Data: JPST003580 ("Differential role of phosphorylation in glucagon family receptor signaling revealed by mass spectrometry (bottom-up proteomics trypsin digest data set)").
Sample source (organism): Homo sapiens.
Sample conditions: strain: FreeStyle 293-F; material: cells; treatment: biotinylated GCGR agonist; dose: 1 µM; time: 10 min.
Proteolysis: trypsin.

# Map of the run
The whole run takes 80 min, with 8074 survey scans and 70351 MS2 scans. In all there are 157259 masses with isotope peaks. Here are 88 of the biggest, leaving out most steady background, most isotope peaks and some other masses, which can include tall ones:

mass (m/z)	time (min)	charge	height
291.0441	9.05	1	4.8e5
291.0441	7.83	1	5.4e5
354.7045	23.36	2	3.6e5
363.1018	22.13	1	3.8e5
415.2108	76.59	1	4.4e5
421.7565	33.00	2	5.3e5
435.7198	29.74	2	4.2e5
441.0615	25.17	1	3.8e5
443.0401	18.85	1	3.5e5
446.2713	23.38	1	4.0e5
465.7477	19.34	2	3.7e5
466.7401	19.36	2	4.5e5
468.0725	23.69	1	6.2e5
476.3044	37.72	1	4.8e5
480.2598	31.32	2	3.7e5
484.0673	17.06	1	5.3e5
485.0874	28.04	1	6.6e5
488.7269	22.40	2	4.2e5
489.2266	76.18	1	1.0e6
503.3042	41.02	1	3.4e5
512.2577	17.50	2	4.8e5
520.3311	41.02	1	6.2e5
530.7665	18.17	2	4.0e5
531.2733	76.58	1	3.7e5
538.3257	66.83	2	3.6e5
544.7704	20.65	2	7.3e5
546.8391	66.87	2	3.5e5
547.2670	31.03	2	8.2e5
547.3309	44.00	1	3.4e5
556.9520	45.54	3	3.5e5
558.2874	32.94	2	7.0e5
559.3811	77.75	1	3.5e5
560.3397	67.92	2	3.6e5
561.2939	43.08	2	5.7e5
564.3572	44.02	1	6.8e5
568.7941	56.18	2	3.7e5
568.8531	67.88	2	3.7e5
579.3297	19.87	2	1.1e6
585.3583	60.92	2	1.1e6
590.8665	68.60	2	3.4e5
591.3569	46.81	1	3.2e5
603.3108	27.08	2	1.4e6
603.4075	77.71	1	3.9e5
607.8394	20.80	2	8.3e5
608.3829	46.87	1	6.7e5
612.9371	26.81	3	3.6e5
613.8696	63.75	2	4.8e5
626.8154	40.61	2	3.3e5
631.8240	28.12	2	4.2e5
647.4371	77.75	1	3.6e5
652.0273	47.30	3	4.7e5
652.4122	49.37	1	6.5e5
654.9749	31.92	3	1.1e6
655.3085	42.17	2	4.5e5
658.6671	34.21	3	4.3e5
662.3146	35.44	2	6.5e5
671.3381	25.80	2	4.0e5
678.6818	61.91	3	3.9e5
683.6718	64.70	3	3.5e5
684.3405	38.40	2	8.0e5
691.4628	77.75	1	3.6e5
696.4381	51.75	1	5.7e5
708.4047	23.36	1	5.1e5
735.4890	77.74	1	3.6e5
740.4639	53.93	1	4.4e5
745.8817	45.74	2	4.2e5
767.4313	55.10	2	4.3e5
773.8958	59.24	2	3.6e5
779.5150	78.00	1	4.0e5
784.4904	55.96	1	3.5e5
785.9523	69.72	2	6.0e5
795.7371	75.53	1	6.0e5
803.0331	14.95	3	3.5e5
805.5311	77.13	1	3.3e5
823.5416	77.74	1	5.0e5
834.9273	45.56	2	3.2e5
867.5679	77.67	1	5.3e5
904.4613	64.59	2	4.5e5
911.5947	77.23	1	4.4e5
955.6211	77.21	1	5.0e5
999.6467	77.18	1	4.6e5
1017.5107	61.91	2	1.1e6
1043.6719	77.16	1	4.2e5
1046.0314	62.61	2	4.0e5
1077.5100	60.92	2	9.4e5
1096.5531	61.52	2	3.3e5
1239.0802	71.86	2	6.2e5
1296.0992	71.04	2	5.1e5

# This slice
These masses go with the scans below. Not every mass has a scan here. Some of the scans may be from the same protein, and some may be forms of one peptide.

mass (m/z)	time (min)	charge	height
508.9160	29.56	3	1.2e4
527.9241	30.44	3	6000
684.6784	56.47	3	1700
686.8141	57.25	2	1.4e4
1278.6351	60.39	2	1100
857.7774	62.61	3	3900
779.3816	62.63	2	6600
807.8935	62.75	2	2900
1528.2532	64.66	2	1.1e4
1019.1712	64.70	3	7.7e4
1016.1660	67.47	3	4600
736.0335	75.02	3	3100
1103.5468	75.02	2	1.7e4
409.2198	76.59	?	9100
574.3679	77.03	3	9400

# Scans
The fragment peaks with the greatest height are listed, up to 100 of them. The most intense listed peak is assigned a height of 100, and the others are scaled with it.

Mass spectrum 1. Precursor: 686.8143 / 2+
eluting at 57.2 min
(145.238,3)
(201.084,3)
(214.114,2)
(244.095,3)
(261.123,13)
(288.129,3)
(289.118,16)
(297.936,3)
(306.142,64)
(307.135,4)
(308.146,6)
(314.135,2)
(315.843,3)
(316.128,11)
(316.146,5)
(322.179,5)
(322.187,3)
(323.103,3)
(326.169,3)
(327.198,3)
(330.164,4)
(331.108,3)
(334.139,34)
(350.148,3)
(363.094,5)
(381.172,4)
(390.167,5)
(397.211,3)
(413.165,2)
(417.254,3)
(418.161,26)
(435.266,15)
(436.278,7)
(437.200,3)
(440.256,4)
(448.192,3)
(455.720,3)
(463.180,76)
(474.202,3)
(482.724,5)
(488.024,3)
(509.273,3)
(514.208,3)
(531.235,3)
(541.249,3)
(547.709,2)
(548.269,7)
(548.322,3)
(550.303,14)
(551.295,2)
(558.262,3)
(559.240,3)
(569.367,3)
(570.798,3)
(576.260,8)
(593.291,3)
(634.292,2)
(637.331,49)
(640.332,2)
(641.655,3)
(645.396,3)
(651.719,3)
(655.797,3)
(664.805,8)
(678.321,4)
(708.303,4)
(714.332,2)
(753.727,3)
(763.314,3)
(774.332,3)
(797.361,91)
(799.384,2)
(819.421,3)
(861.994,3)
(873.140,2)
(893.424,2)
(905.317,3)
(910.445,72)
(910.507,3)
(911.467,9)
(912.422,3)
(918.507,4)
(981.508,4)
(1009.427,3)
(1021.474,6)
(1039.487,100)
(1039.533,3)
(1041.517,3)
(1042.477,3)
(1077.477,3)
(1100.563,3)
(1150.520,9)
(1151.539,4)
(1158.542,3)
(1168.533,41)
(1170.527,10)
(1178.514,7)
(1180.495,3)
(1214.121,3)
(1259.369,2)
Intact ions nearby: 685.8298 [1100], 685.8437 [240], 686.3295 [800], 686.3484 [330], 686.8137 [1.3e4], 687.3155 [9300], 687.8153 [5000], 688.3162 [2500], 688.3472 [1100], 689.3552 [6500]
Possible sequences:
  [Carbamidomethyl]-FEELC[Carbamidomethyl]SDLFR, 0.85
Marked peaks:
a_2 306.14
b_2-H2O 316.13
y_2 322.19
b_2 334.14
y_3 435.27
y_7 2+ 455.72
b_3 463.18
a_4 548.27
y_4 550.30
b_4-H2O 558.26
b_4 576.26
y_5 637.33
y_6 797.36
y_7-NH3 893.42
y_7 910.45
y_8-H2O 1021.47
y_8 1039.49
y_9-H2O 1150.52
y_9 1168.53
b_9-H2O 1180.50

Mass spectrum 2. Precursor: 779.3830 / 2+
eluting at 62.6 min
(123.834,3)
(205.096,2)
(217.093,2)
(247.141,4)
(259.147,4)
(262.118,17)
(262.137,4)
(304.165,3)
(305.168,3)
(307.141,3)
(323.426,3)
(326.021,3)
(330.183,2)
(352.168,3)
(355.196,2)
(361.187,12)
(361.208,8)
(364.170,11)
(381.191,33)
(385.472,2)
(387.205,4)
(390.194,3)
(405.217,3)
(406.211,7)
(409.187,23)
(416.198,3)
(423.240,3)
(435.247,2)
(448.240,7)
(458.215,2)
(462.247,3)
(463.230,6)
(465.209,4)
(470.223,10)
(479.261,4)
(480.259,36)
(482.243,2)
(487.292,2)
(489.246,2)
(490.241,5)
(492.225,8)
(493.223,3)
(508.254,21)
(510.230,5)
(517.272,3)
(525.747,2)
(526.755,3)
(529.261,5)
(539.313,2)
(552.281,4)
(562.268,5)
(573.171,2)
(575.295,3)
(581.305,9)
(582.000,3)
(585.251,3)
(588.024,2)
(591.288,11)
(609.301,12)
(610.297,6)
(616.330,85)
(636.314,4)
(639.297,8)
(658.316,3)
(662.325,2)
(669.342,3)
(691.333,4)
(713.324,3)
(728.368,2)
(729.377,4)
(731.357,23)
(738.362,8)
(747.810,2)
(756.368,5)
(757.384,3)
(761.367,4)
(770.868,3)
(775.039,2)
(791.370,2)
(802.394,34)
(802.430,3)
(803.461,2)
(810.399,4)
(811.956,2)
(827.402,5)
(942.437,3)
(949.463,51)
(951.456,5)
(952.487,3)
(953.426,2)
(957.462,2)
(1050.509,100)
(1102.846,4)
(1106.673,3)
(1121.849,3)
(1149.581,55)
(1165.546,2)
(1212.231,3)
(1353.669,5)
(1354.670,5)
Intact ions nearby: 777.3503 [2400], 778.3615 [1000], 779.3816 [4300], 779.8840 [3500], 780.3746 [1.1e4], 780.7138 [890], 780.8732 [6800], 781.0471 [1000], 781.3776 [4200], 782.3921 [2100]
Possible sequences:
  GFGFVTFADPASVDK, 0.99
Marked peaks:
b_2 205.10
b_3 262.12
y_2 262.14
int(GFV) 304.17
int(FGF) 352.17
int(PASV) 355.20
y_3 361.21
a_4 381.19
b_4 409.19
y_4 448.24
int(PASVD) 470.22
a_5 480.26
b_5-H2O 490.24
b_5 508.25
y_11 2+ 575.30
a_6 581.31
b_6-H2O 591.29
b_6 609.30
y_6 616.33
y_7 731.36
b_7-H2O 738.36
b_7 756.37
parent-NH3 2+ 770.87
y_8 802.39
b_8 827.40
b_9 942.44
y_9 949.46
y_10 1050.51
y_11 1149.58
y_13 1353.67
y_13 isotope 1354.67

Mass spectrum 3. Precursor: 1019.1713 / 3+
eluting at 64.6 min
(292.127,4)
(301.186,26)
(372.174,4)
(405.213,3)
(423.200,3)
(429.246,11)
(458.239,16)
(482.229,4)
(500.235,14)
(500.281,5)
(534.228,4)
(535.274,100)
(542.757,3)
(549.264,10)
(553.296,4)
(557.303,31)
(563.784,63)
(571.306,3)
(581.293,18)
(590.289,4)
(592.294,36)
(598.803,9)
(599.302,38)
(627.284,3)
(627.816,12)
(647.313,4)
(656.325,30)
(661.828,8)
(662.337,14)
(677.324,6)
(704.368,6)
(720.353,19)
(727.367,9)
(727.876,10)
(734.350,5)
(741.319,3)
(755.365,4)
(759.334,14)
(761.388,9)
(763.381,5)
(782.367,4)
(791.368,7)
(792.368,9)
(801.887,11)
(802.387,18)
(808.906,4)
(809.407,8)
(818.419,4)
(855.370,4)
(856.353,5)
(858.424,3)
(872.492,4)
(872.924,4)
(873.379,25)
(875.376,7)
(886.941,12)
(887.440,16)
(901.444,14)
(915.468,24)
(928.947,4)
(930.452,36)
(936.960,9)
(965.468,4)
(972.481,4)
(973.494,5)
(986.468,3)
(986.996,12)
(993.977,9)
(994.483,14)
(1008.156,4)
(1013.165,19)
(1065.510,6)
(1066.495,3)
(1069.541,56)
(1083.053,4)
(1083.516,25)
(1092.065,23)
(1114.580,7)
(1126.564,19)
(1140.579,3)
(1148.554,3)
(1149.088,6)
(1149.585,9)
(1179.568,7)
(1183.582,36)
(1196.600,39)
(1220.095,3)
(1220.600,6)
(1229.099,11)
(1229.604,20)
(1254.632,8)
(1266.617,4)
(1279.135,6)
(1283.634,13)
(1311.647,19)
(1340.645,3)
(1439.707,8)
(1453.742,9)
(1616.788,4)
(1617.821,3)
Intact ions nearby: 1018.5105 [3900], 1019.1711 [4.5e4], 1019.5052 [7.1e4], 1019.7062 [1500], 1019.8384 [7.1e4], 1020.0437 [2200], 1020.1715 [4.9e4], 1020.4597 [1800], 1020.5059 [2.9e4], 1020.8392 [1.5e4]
Possible sequences:
  ELEQVC[Carbamidomethyl]NPIISGLYQGAGGPGPGGFGAQGPK, 0.99
Marked peaks:
int(YQ) 292.13
y_3 301.19
b_3 372.17
int(LYQ) 405.21
y_4 429.25
y_10 2+ 458.24
b_4-H2O 482.23
b_4 500.24
y_5 500.28
y_12 2+ 535.27
y_6 557.30
y_13 2+ 563.78
a_5 571.31
b_5-H2O 581.29
y_14 2+ 592.29
b_5 599.30
y_15 2+ 627.82
y_16 2+ 656.33
y_7 704.37
y_17 2+ 720.35
b_6-H2O 741.32
b_6 759.33
y_8 761.39
y_18 2+ 801.89
y_18 2+ isotope 802.39
y_9 818.42
b_7-H2O 855.37
b_7-NH3 856.35
y_19 2+ 858.42
b_7 873.38
y_20 2+ 886.94
y_20 2+ isotope 887.44
y_10 915.47
y_21 2+ 930.45
y_11 972.48
y_22 2+ 987.00
parent-H2O 3+ 1013.17
b_9-H2O 1065.51
b_9-NH3 1066.50
y_12 1069.54
y_24-H2O 2+ 1083.05
b_9 1083.52
y_24 2+ 1092.07
y_13 1126.56
y_25-NH3 2+ 1140.58
y_25 2+ 1149.09
y_25 2+ isotope 1149.59
b_10-NH3 1179.57
y_14 1183.58
b_10 1196.60
y_26-H2O 2+ 1220.10
y_26-NH3 2+ 1220.60
y_26 2+ 1229.10
y_26 2+ isotope 1229.60
y_15 1254.63
b_11-NH3 1266.62
b_11 1283.63
y_16 1311.65
b_12 1340.65
y_17 1439.71
b_13 1453.74
b_14 1616.79

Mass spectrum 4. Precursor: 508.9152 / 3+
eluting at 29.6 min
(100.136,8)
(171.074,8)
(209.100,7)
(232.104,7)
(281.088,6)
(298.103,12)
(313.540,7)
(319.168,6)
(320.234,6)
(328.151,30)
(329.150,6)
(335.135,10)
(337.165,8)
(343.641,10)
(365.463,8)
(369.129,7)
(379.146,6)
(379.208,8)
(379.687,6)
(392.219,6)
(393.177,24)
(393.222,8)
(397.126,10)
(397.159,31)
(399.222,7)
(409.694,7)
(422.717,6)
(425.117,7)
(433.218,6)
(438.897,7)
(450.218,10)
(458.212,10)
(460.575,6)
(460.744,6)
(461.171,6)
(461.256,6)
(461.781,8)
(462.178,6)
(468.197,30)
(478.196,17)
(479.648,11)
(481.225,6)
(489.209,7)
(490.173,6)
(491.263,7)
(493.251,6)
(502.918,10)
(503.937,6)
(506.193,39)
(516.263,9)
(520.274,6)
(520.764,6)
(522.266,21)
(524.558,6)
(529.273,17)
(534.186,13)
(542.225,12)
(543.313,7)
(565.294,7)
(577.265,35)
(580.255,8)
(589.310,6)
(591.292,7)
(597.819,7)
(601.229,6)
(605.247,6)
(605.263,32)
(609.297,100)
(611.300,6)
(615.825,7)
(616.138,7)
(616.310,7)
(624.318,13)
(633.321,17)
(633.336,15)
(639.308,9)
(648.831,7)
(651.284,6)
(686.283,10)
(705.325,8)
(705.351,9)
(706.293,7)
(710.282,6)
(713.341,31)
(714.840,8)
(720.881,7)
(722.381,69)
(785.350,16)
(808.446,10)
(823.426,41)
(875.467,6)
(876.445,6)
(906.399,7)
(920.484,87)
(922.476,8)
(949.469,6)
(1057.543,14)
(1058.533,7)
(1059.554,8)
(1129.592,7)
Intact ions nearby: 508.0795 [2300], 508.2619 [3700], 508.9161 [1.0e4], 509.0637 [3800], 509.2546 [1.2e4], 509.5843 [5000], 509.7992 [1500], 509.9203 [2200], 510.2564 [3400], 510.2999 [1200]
Possible sequences:
  VC[Carbamidomethyl]HAHPTLSEAFR, 0.99
Marked peaks:
int(HA) 209.10
b_7-H2O 2+ 393.18
y_3 393.22
b_3 397.16
int(PTLS) 399.22
y_8 2+ 460.74
b_4 468.20
parent-H2O 3+ 502.92
int(C[Carbamidomethyl]HAH) 506.19
y_9-H2O 2+ 520.27
y_9-NH3 2+ 520.76
y_4 522.27
y_9 2+ 529.27
a_5 577.27
y_5-H2O 591.29
b_5 605.26
y_5 609.30
y_11-H2O 2+ 624.32
y_11 2+ 633.32
y_6-NH3 705.35
y_12 2+ 713.34
y_6 722.38
b_7-H2O 785.35
y_7 823.43
y_8 920.48
y_9 1057.54

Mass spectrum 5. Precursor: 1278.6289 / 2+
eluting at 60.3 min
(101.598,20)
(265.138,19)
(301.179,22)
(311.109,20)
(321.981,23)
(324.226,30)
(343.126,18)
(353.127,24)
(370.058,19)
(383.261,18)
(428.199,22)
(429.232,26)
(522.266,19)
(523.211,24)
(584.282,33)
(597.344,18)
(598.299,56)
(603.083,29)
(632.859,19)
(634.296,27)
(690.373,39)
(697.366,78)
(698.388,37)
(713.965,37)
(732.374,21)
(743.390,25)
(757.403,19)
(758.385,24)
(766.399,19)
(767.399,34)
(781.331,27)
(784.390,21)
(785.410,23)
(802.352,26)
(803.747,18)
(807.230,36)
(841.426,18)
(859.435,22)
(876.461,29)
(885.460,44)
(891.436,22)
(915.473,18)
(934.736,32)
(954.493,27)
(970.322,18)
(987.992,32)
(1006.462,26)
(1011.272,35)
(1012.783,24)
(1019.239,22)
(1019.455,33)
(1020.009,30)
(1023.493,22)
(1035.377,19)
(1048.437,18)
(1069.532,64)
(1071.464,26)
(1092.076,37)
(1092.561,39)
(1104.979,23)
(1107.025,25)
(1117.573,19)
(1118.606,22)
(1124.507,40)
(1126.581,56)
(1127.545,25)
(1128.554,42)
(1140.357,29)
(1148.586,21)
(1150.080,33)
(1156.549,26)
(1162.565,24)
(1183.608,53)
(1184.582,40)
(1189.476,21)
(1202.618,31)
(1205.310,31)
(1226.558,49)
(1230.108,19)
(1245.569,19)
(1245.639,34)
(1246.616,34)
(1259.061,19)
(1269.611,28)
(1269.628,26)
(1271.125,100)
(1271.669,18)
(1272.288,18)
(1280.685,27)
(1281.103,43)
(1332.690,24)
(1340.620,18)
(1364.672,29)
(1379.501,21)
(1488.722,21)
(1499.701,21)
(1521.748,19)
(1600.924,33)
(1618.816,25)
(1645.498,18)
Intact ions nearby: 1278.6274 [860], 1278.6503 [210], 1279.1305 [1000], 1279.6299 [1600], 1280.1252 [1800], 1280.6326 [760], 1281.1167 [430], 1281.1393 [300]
Compared with scan 3, the neutral mass is about 499.25 Da lighter. Shared peaks include that scan's y_10, y_12, y_13, y_14 and y_24 2+. Shifted by that mass: that scan's b_9 to 584.28 (b_5 here), b_10 to 697.37 (b_6 here), b_11 to 784.39 (b_7 here), b_13 to 954.49 (b_9 here).
Possible sequences:
  VC[Carbamidomethyl]NPIISGLYQGAGGPGPGGFGAQGPK, 0.80
Marked peaks:
b_5 584.28
b_6 697.37
b_7-H2O 766.40
b_7 784.39
b_8 841.43
y_10 915.47
b_9 954.49
y_12 1069.53
y_24 2+ 1092.08
b_10 1117.57
y_13 1126.58
y_14 1183.61
b_11 1245.64
parent-H2O 2+ 1269.63

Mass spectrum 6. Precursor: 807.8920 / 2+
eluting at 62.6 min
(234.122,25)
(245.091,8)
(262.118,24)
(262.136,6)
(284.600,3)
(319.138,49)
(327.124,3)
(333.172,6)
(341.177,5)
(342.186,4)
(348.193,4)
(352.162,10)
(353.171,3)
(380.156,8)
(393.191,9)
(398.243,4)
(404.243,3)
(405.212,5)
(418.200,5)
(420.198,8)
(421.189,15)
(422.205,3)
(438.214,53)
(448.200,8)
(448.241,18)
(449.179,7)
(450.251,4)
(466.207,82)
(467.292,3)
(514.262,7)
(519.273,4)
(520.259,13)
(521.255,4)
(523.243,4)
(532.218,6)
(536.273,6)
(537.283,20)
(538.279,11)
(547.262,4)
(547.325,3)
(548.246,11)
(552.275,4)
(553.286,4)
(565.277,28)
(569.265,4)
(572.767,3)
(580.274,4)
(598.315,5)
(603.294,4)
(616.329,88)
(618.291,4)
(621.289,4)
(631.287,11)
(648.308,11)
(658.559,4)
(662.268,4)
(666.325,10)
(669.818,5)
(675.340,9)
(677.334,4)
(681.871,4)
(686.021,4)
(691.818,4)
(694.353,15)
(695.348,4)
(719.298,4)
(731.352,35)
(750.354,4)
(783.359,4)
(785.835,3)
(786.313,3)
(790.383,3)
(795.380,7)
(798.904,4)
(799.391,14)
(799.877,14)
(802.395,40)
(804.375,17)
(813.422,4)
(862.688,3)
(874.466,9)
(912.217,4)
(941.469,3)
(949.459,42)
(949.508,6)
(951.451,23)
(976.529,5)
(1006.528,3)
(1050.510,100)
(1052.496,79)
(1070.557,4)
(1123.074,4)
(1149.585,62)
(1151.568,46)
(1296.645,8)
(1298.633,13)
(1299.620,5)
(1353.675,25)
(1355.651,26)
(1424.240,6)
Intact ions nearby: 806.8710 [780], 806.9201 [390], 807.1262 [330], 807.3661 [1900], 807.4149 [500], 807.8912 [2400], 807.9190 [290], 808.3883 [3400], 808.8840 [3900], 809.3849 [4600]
Compared with scan 2, the neutral mass is about 57.02 Da heavier. The peaks in common include scan 2's y_4, y_6, y_7, y_8, y_9, y_10, y_11 and y_13. Shifted by that mass: that scan's b_2 to 262.12, b_3 to 319.14, b_4 to 466.21, b_5 to 565.28, b_6 to 666.33.
Possible sequences:
  [Carbamidomethyl]-GFGFVTFADPASVDK, 0.70
Marked peaks:
a_2 234.12
b_2 262.12
y_2 262.14
b_3 319.14
int(FVT) 348.19
int(FGF) 352.16
y_8-NH3 2+ 393.19
int(GFVT) 405.21
a_4 438.21
b_4-H2O 448.20
y_4 448.24
b_4 466.21
y_5 519.27
a_5 537.28
b_5-H2O 547.26
b_5 565.28
y_6-H2O 598.32
y_6 616.33
b_6-H2O 648.31
b_6 666.33
y_13 2+ 677.33
y_7 731.35
b_7-H2O 795.38
parent-NH3 2+ 799.39
y_8 802.40
y_9 949.46
y_10 1050.51
y_11 1149.59
y_12 1296.65
y_13 1353.68

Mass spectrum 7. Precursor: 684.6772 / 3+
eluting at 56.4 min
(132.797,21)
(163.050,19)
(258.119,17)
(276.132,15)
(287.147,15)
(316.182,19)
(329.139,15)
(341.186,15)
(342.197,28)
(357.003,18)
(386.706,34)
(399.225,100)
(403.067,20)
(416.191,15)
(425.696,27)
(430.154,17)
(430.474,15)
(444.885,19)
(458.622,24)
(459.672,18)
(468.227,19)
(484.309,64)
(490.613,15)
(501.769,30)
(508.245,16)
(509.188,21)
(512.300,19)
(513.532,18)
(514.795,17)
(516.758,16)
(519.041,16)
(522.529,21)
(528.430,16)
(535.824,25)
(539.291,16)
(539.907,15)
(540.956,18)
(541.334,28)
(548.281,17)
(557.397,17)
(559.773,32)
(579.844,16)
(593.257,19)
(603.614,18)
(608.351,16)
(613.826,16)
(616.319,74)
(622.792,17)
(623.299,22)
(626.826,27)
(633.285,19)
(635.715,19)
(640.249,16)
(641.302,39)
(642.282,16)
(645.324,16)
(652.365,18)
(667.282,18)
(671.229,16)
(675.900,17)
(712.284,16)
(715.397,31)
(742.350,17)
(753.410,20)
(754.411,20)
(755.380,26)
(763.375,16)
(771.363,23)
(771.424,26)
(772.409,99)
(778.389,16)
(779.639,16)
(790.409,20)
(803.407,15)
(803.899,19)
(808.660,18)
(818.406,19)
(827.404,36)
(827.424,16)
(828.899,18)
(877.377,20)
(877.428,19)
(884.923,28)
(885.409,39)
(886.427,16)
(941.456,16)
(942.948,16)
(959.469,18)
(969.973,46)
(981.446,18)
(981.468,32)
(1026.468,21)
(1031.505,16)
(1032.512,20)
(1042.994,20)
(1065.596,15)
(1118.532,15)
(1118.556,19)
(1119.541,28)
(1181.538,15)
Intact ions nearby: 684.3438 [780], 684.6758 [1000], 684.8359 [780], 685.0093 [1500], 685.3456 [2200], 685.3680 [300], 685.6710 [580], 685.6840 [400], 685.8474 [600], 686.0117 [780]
Possible sequences:
  IGIDLGTTYSC[Carbamidomethyl]VGVFQHGK, 0.99
Marked peaks:
y_7 2+ 386.71
b_4 399.23
a_5 484.31
b_5 512.30
y_10 2+ 559.77
y_5 616.32
y_11 2+ 641.30
b_7-H2O 652.37
y_6 715.40
y_13 2+ 742.35
b_8-H2O 753.41
y_7-NH3 755.38
b_8 771.42
y_7 772.41
y_15-H2O 2+ 818.41
y_15 2+ 827.40
y_16 2+ 884.92
y_17 2+ 941.46
y_18 2+ 969.97
y_9 1031.51
y_9 isotope 1032.51
y_10 1118.53
b_11 1181.54

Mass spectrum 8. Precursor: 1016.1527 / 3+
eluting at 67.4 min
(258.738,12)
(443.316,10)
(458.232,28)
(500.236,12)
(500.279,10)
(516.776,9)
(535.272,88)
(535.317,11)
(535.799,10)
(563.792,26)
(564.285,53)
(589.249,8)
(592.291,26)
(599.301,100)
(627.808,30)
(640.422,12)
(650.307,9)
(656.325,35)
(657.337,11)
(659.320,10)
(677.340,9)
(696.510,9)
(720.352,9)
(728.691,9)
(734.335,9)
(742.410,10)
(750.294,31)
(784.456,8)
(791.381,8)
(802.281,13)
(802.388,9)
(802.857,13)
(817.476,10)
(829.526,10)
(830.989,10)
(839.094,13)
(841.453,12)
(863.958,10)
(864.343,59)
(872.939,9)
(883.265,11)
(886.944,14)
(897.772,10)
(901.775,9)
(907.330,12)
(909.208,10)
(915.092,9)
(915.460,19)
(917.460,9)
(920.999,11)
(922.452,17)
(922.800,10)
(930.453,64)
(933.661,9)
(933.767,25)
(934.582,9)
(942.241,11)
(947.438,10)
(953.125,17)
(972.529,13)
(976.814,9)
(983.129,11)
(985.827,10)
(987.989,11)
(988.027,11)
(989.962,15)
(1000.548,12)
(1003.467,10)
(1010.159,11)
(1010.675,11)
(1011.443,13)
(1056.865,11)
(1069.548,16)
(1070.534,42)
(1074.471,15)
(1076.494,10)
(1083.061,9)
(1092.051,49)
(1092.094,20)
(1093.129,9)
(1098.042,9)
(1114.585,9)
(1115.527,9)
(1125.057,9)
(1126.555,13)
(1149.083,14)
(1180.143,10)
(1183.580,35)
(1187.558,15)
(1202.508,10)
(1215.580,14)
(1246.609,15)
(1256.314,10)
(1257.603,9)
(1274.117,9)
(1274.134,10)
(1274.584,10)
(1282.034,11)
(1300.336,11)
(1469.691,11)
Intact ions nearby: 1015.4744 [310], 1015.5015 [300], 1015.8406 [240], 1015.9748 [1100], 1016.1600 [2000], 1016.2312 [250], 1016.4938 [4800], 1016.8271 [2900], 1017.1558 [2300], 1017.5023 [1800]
Compared with scan 3, this peptide measures about 9.06 Da lighter. The peaks in common include that scan's y_14 2+, y_15 2+, y_16 2+, y_17 2+, y_20 2+, y_21 2+, y_24 2+ and y_25 2+. Shifted by that mass: that scan's b_6 to 750.29, b_7 to 864.34, b_9 to 1074.47, b_10 to 1187.56, b_11 to 1274.58.
Possible sequences:
  ELEQVC[Trioxidation]NPIISGLYQGAGGPGPGGFGAQGPK, 0.90
Marked peaks:
y_10 2+ 458.23
b_4 500.24
y_5 500.28
y_12 2+ 535.27
y_13 2+ 563.79
y_14 2+ 592.29
b_5 599.30
y_15 2+ 627.81
y_16 2+ 656.33
y_17 2+ 720.35
b_6 750.29
b_7 864.34
y_20 2+ 886.94
y_10 915.46
y_21 2+ 930.45
parent-H2O 3+ 1010.16
y_12 1069.55
b_9 1074.47
y_24-H2O 2+ 1083.06
y_24 2+ 1092.05
y_13 1126.56
y_25 2+ 1149.08
y_14 1183.58
b_10 1187.56
y_26-H2O 2+ 1215.58
y_27 2+ 1274.12
b_11 1274.58

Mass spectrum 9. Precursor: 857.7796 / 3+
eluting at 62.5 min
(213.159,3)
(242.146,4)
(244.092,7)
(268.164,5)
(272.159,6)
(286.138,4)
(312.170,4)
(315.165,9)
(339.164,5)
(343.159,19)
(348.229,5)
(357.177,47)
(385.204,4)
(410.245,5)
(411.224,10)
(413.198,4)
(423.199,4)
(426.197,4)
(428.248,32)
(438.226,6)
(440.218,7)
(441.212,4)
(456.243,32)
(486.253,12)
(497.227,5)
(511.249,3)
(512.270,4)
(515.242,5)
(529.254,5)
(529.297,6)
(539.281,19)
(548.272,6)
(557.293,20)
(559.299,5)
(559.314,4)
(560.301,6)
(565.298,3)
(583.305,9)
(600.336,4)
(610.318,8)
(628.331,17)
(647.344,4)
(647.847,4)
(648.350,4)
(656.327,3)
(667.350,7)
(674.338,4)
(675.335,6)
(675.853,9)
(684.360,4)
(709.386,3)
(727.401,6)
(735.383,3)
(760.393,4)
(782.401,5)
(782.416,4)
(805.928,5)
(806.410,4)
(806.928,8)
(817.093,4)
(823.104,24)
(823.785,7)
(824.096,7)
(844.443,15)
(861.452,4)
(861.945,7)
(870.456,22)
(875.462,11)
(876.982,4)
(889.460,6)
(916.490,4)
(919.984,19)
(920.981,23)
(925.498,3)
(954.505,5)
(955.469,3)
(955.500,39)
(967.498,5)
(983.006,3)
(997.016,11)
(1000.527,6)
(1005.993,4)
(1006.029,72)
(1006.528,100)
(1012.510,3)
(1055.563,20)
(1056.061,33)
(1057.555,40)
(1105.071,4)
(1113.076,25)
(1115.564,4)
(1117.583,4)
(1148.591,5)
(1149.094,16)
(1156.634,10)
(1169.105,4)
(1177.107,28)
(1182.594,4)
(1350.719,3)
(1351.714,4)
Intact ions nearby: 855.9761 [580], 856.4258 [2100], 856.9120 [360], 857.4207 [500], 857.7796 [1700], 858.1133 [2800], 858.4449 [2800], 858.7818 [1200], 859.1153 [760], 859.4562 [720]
Possible sequences: none found

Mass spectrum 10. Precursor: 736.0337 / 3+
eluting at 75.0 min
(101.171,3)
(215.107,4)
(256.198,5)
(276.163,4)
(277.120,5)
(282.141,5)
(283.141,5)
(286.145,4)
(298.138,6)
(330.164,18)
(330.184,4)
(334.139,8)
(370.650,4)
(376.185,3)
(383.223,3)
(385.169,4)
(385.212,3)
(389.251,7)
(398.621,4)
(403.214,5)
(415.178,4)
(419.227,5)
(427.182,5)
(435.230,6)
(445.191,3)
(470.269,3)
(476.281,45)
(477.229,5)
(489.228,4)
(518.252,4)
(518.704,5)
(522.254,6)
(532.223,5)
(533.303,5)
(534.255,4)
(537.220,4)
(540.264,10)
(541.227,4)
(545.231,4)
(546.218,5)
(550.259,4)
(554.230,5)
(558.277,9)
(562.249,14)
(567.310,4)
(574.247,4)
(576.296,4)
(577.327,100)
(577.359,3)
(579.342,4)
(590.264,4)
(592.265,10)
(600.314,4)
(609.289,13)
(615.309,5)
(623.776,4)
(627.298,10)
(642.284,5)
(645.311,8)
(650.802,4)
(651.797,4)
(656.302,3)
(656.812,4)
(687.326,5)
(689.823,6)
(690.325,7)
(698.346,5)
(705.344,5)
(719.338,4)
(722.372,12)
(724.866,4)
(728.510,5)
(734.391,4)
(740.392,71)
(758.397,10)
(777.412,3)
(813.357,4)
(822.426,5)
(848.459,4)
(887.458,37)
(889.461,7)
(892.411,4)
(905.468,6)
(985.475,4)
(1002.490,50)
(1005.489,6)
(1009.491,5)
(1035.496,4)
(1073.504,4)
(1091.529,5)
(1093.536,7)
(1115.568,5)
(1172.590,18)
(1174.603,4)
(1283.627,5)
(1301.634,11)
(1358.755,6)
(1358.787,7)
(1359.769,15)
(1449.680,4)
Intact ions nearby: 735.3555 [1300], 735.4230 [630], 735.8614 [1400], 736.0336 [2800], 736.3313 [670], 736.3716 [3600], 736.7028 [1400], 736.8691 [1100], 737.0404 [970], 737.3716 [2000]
Possible sequences:
  SLEIDSLFEGIDFYTSITR, 0.98
Marked peaks:
y_2 276.16
int(FE) 277.12
b_3 330.16
int(FEG) 334.14
int(IDF) 376.19
y_3 389.25
y_7-H2O 2+ 435.23
int(EIDS) 445.19
y_4 476.28
b_5-H2O 540.26
b_5 558.28
y_5 577.33
b_6-H2O 627.30
b_6 645.31
y_6-H2O 722.37
y_12 2+ 724.87
y_6 740.39
b_7 758.40
y_7 887.46
b_8 905.47
y_8-NH3 985.48
y_8 1002.49
b_10-H2O 1073.50
b_10 1091.53
y_9 1115.57
y_10 1172.59
y_11-H2O 1283.63
y_11 1301.63

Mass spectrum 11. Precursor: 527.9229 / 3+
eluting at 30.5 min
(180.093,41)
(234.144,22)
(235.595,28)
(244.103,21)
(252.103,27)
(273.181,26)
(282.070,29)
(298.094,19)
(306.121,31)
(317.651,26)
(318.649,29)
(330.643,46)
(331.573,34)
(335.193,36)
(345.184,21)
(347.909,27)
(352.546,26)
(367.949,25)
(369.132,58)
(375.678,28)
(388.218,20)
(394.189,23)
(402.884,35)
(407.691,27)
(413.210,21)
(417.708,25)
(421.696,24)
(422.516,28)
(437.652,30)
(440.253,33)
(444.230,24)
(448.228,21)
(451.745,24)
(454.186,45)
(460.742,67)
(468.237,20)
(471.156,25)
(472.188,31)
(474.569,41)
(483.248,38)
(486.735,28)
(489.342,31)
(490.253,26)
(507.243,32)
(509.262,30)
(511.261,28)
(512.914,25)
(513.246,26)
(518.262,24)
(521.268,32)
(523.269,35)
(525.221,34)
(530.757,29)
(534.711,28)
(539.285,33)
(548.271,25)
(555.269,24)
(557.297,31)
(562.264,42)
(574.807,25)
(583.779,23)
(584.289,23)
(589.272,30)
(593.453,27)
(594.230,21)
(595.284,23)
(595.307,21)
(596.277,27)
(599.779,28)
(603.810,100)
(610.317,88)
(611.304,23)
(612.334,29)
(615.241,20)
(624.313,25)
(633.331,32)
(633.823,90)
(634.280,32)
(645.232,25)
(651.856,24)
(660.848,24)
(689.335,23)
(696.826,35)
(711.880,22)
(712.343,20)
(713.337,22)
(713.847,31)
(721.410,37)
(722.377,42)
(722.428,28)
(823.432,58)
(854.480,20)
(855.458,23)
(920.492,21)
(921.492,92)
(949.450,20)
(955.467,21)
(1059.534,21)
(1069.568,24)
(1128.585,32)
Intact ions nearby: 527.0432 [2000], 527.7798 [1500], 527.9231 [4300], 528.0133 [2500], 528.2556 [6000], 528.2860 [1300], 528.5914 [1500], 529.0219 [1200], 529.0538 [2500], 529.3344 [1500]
Compared with scan 4, this peptide measures about 57.02 Da heavier. Recurring here: scan 4's y_6, y_7, y_8, y_8 2+, y_11 2+ and y_12 2+. Moved by the same mass: that scan's b_3 to 454.19, b_4 to 525.22.
Possible sequences:
  [Carbamidomethyl]-VC[Carbamidomethyl]HAHPTLSEAFR, 0.85
Marked peaks:
b_7-H2O 2+ 421.70
y_8-H2O 2+ 451.75
b_3 454.19
y_8 2+ 460.74
b_4 525.22
b_9 2+ 530.76
b_10 2+ 595.28
y_11-H2O 2+ 624.31
y_11 2+ 633.33
y_12 2+ 713.34
y_6 722.38
y_7 823.43
y_8 920.49
b_8-H2O 955.47
y_10 1128.59

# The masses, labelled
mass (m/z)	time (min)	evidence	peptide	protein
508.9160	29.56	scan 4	VC[Carbamidomethyl]HAHPTLSEAFR	DLD
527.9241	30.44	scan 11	[Carbamidomethyl]-VC[Carbamidomethyl]HAHPTLSEAFR	DLD
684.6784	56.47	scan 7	IGIDLGTTYSC[Carbamidomethyl]VGVFQHGK	HSPA1A (or a close relative)
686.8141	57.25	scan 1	[Carbamidomethyl]-FEELC[Carbamidomethyl]SDLFR	HSPA1A (or a close relative)
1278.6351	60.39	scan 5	VC[Carbamidomethyl]NPIISGLYQGAGGPGPGGFGAQGPK (uncertain)	HSPA1A, if the peptide is right
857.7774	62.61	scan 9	unknown	-
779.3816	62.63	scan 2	GFGFVTFADPASVDK	MSI2
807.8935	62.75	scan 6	[Carbamidomethyl]-GFGFVTFADPASVDK (uncertain)	MSI2, if the peptide is right
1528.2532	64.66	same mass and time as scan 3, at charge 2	ELEQVC[Carbamidomethyl]NPIISGLYQGAGGPGPGGFGAQGPK	HSPA1A
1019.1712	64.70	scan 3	ELEQVC[Carbamidomethyl]NPIISGLYQGAGGPGPGGFGAQGPK	HSPA1A
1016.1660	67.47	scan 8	ELEQVC[Trioxidation]NPIISGLYQGAGGPGPGGFGAQGPK	HSPA1A
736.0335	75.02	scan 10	SLEIDSLFEGIDFYTSITR	HSPA1A
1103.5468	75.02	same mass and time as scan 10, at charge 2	SLEIDSLFEGIDFYTSITR	HSPA1A
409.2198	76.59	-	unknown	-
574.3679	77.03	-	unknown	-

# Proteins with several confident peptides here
- Scans 1, 3, 7, 8 and 10: 4 peptides of Heat shock 70 kDa protein 1A (HSPA1A, P0DMV8). These scans cover residues 7-25, 281-299, 302-311 and 598-628 of its 641 residues. 2 of the peptides could also come from a close relative. Scan 5 may belong here too.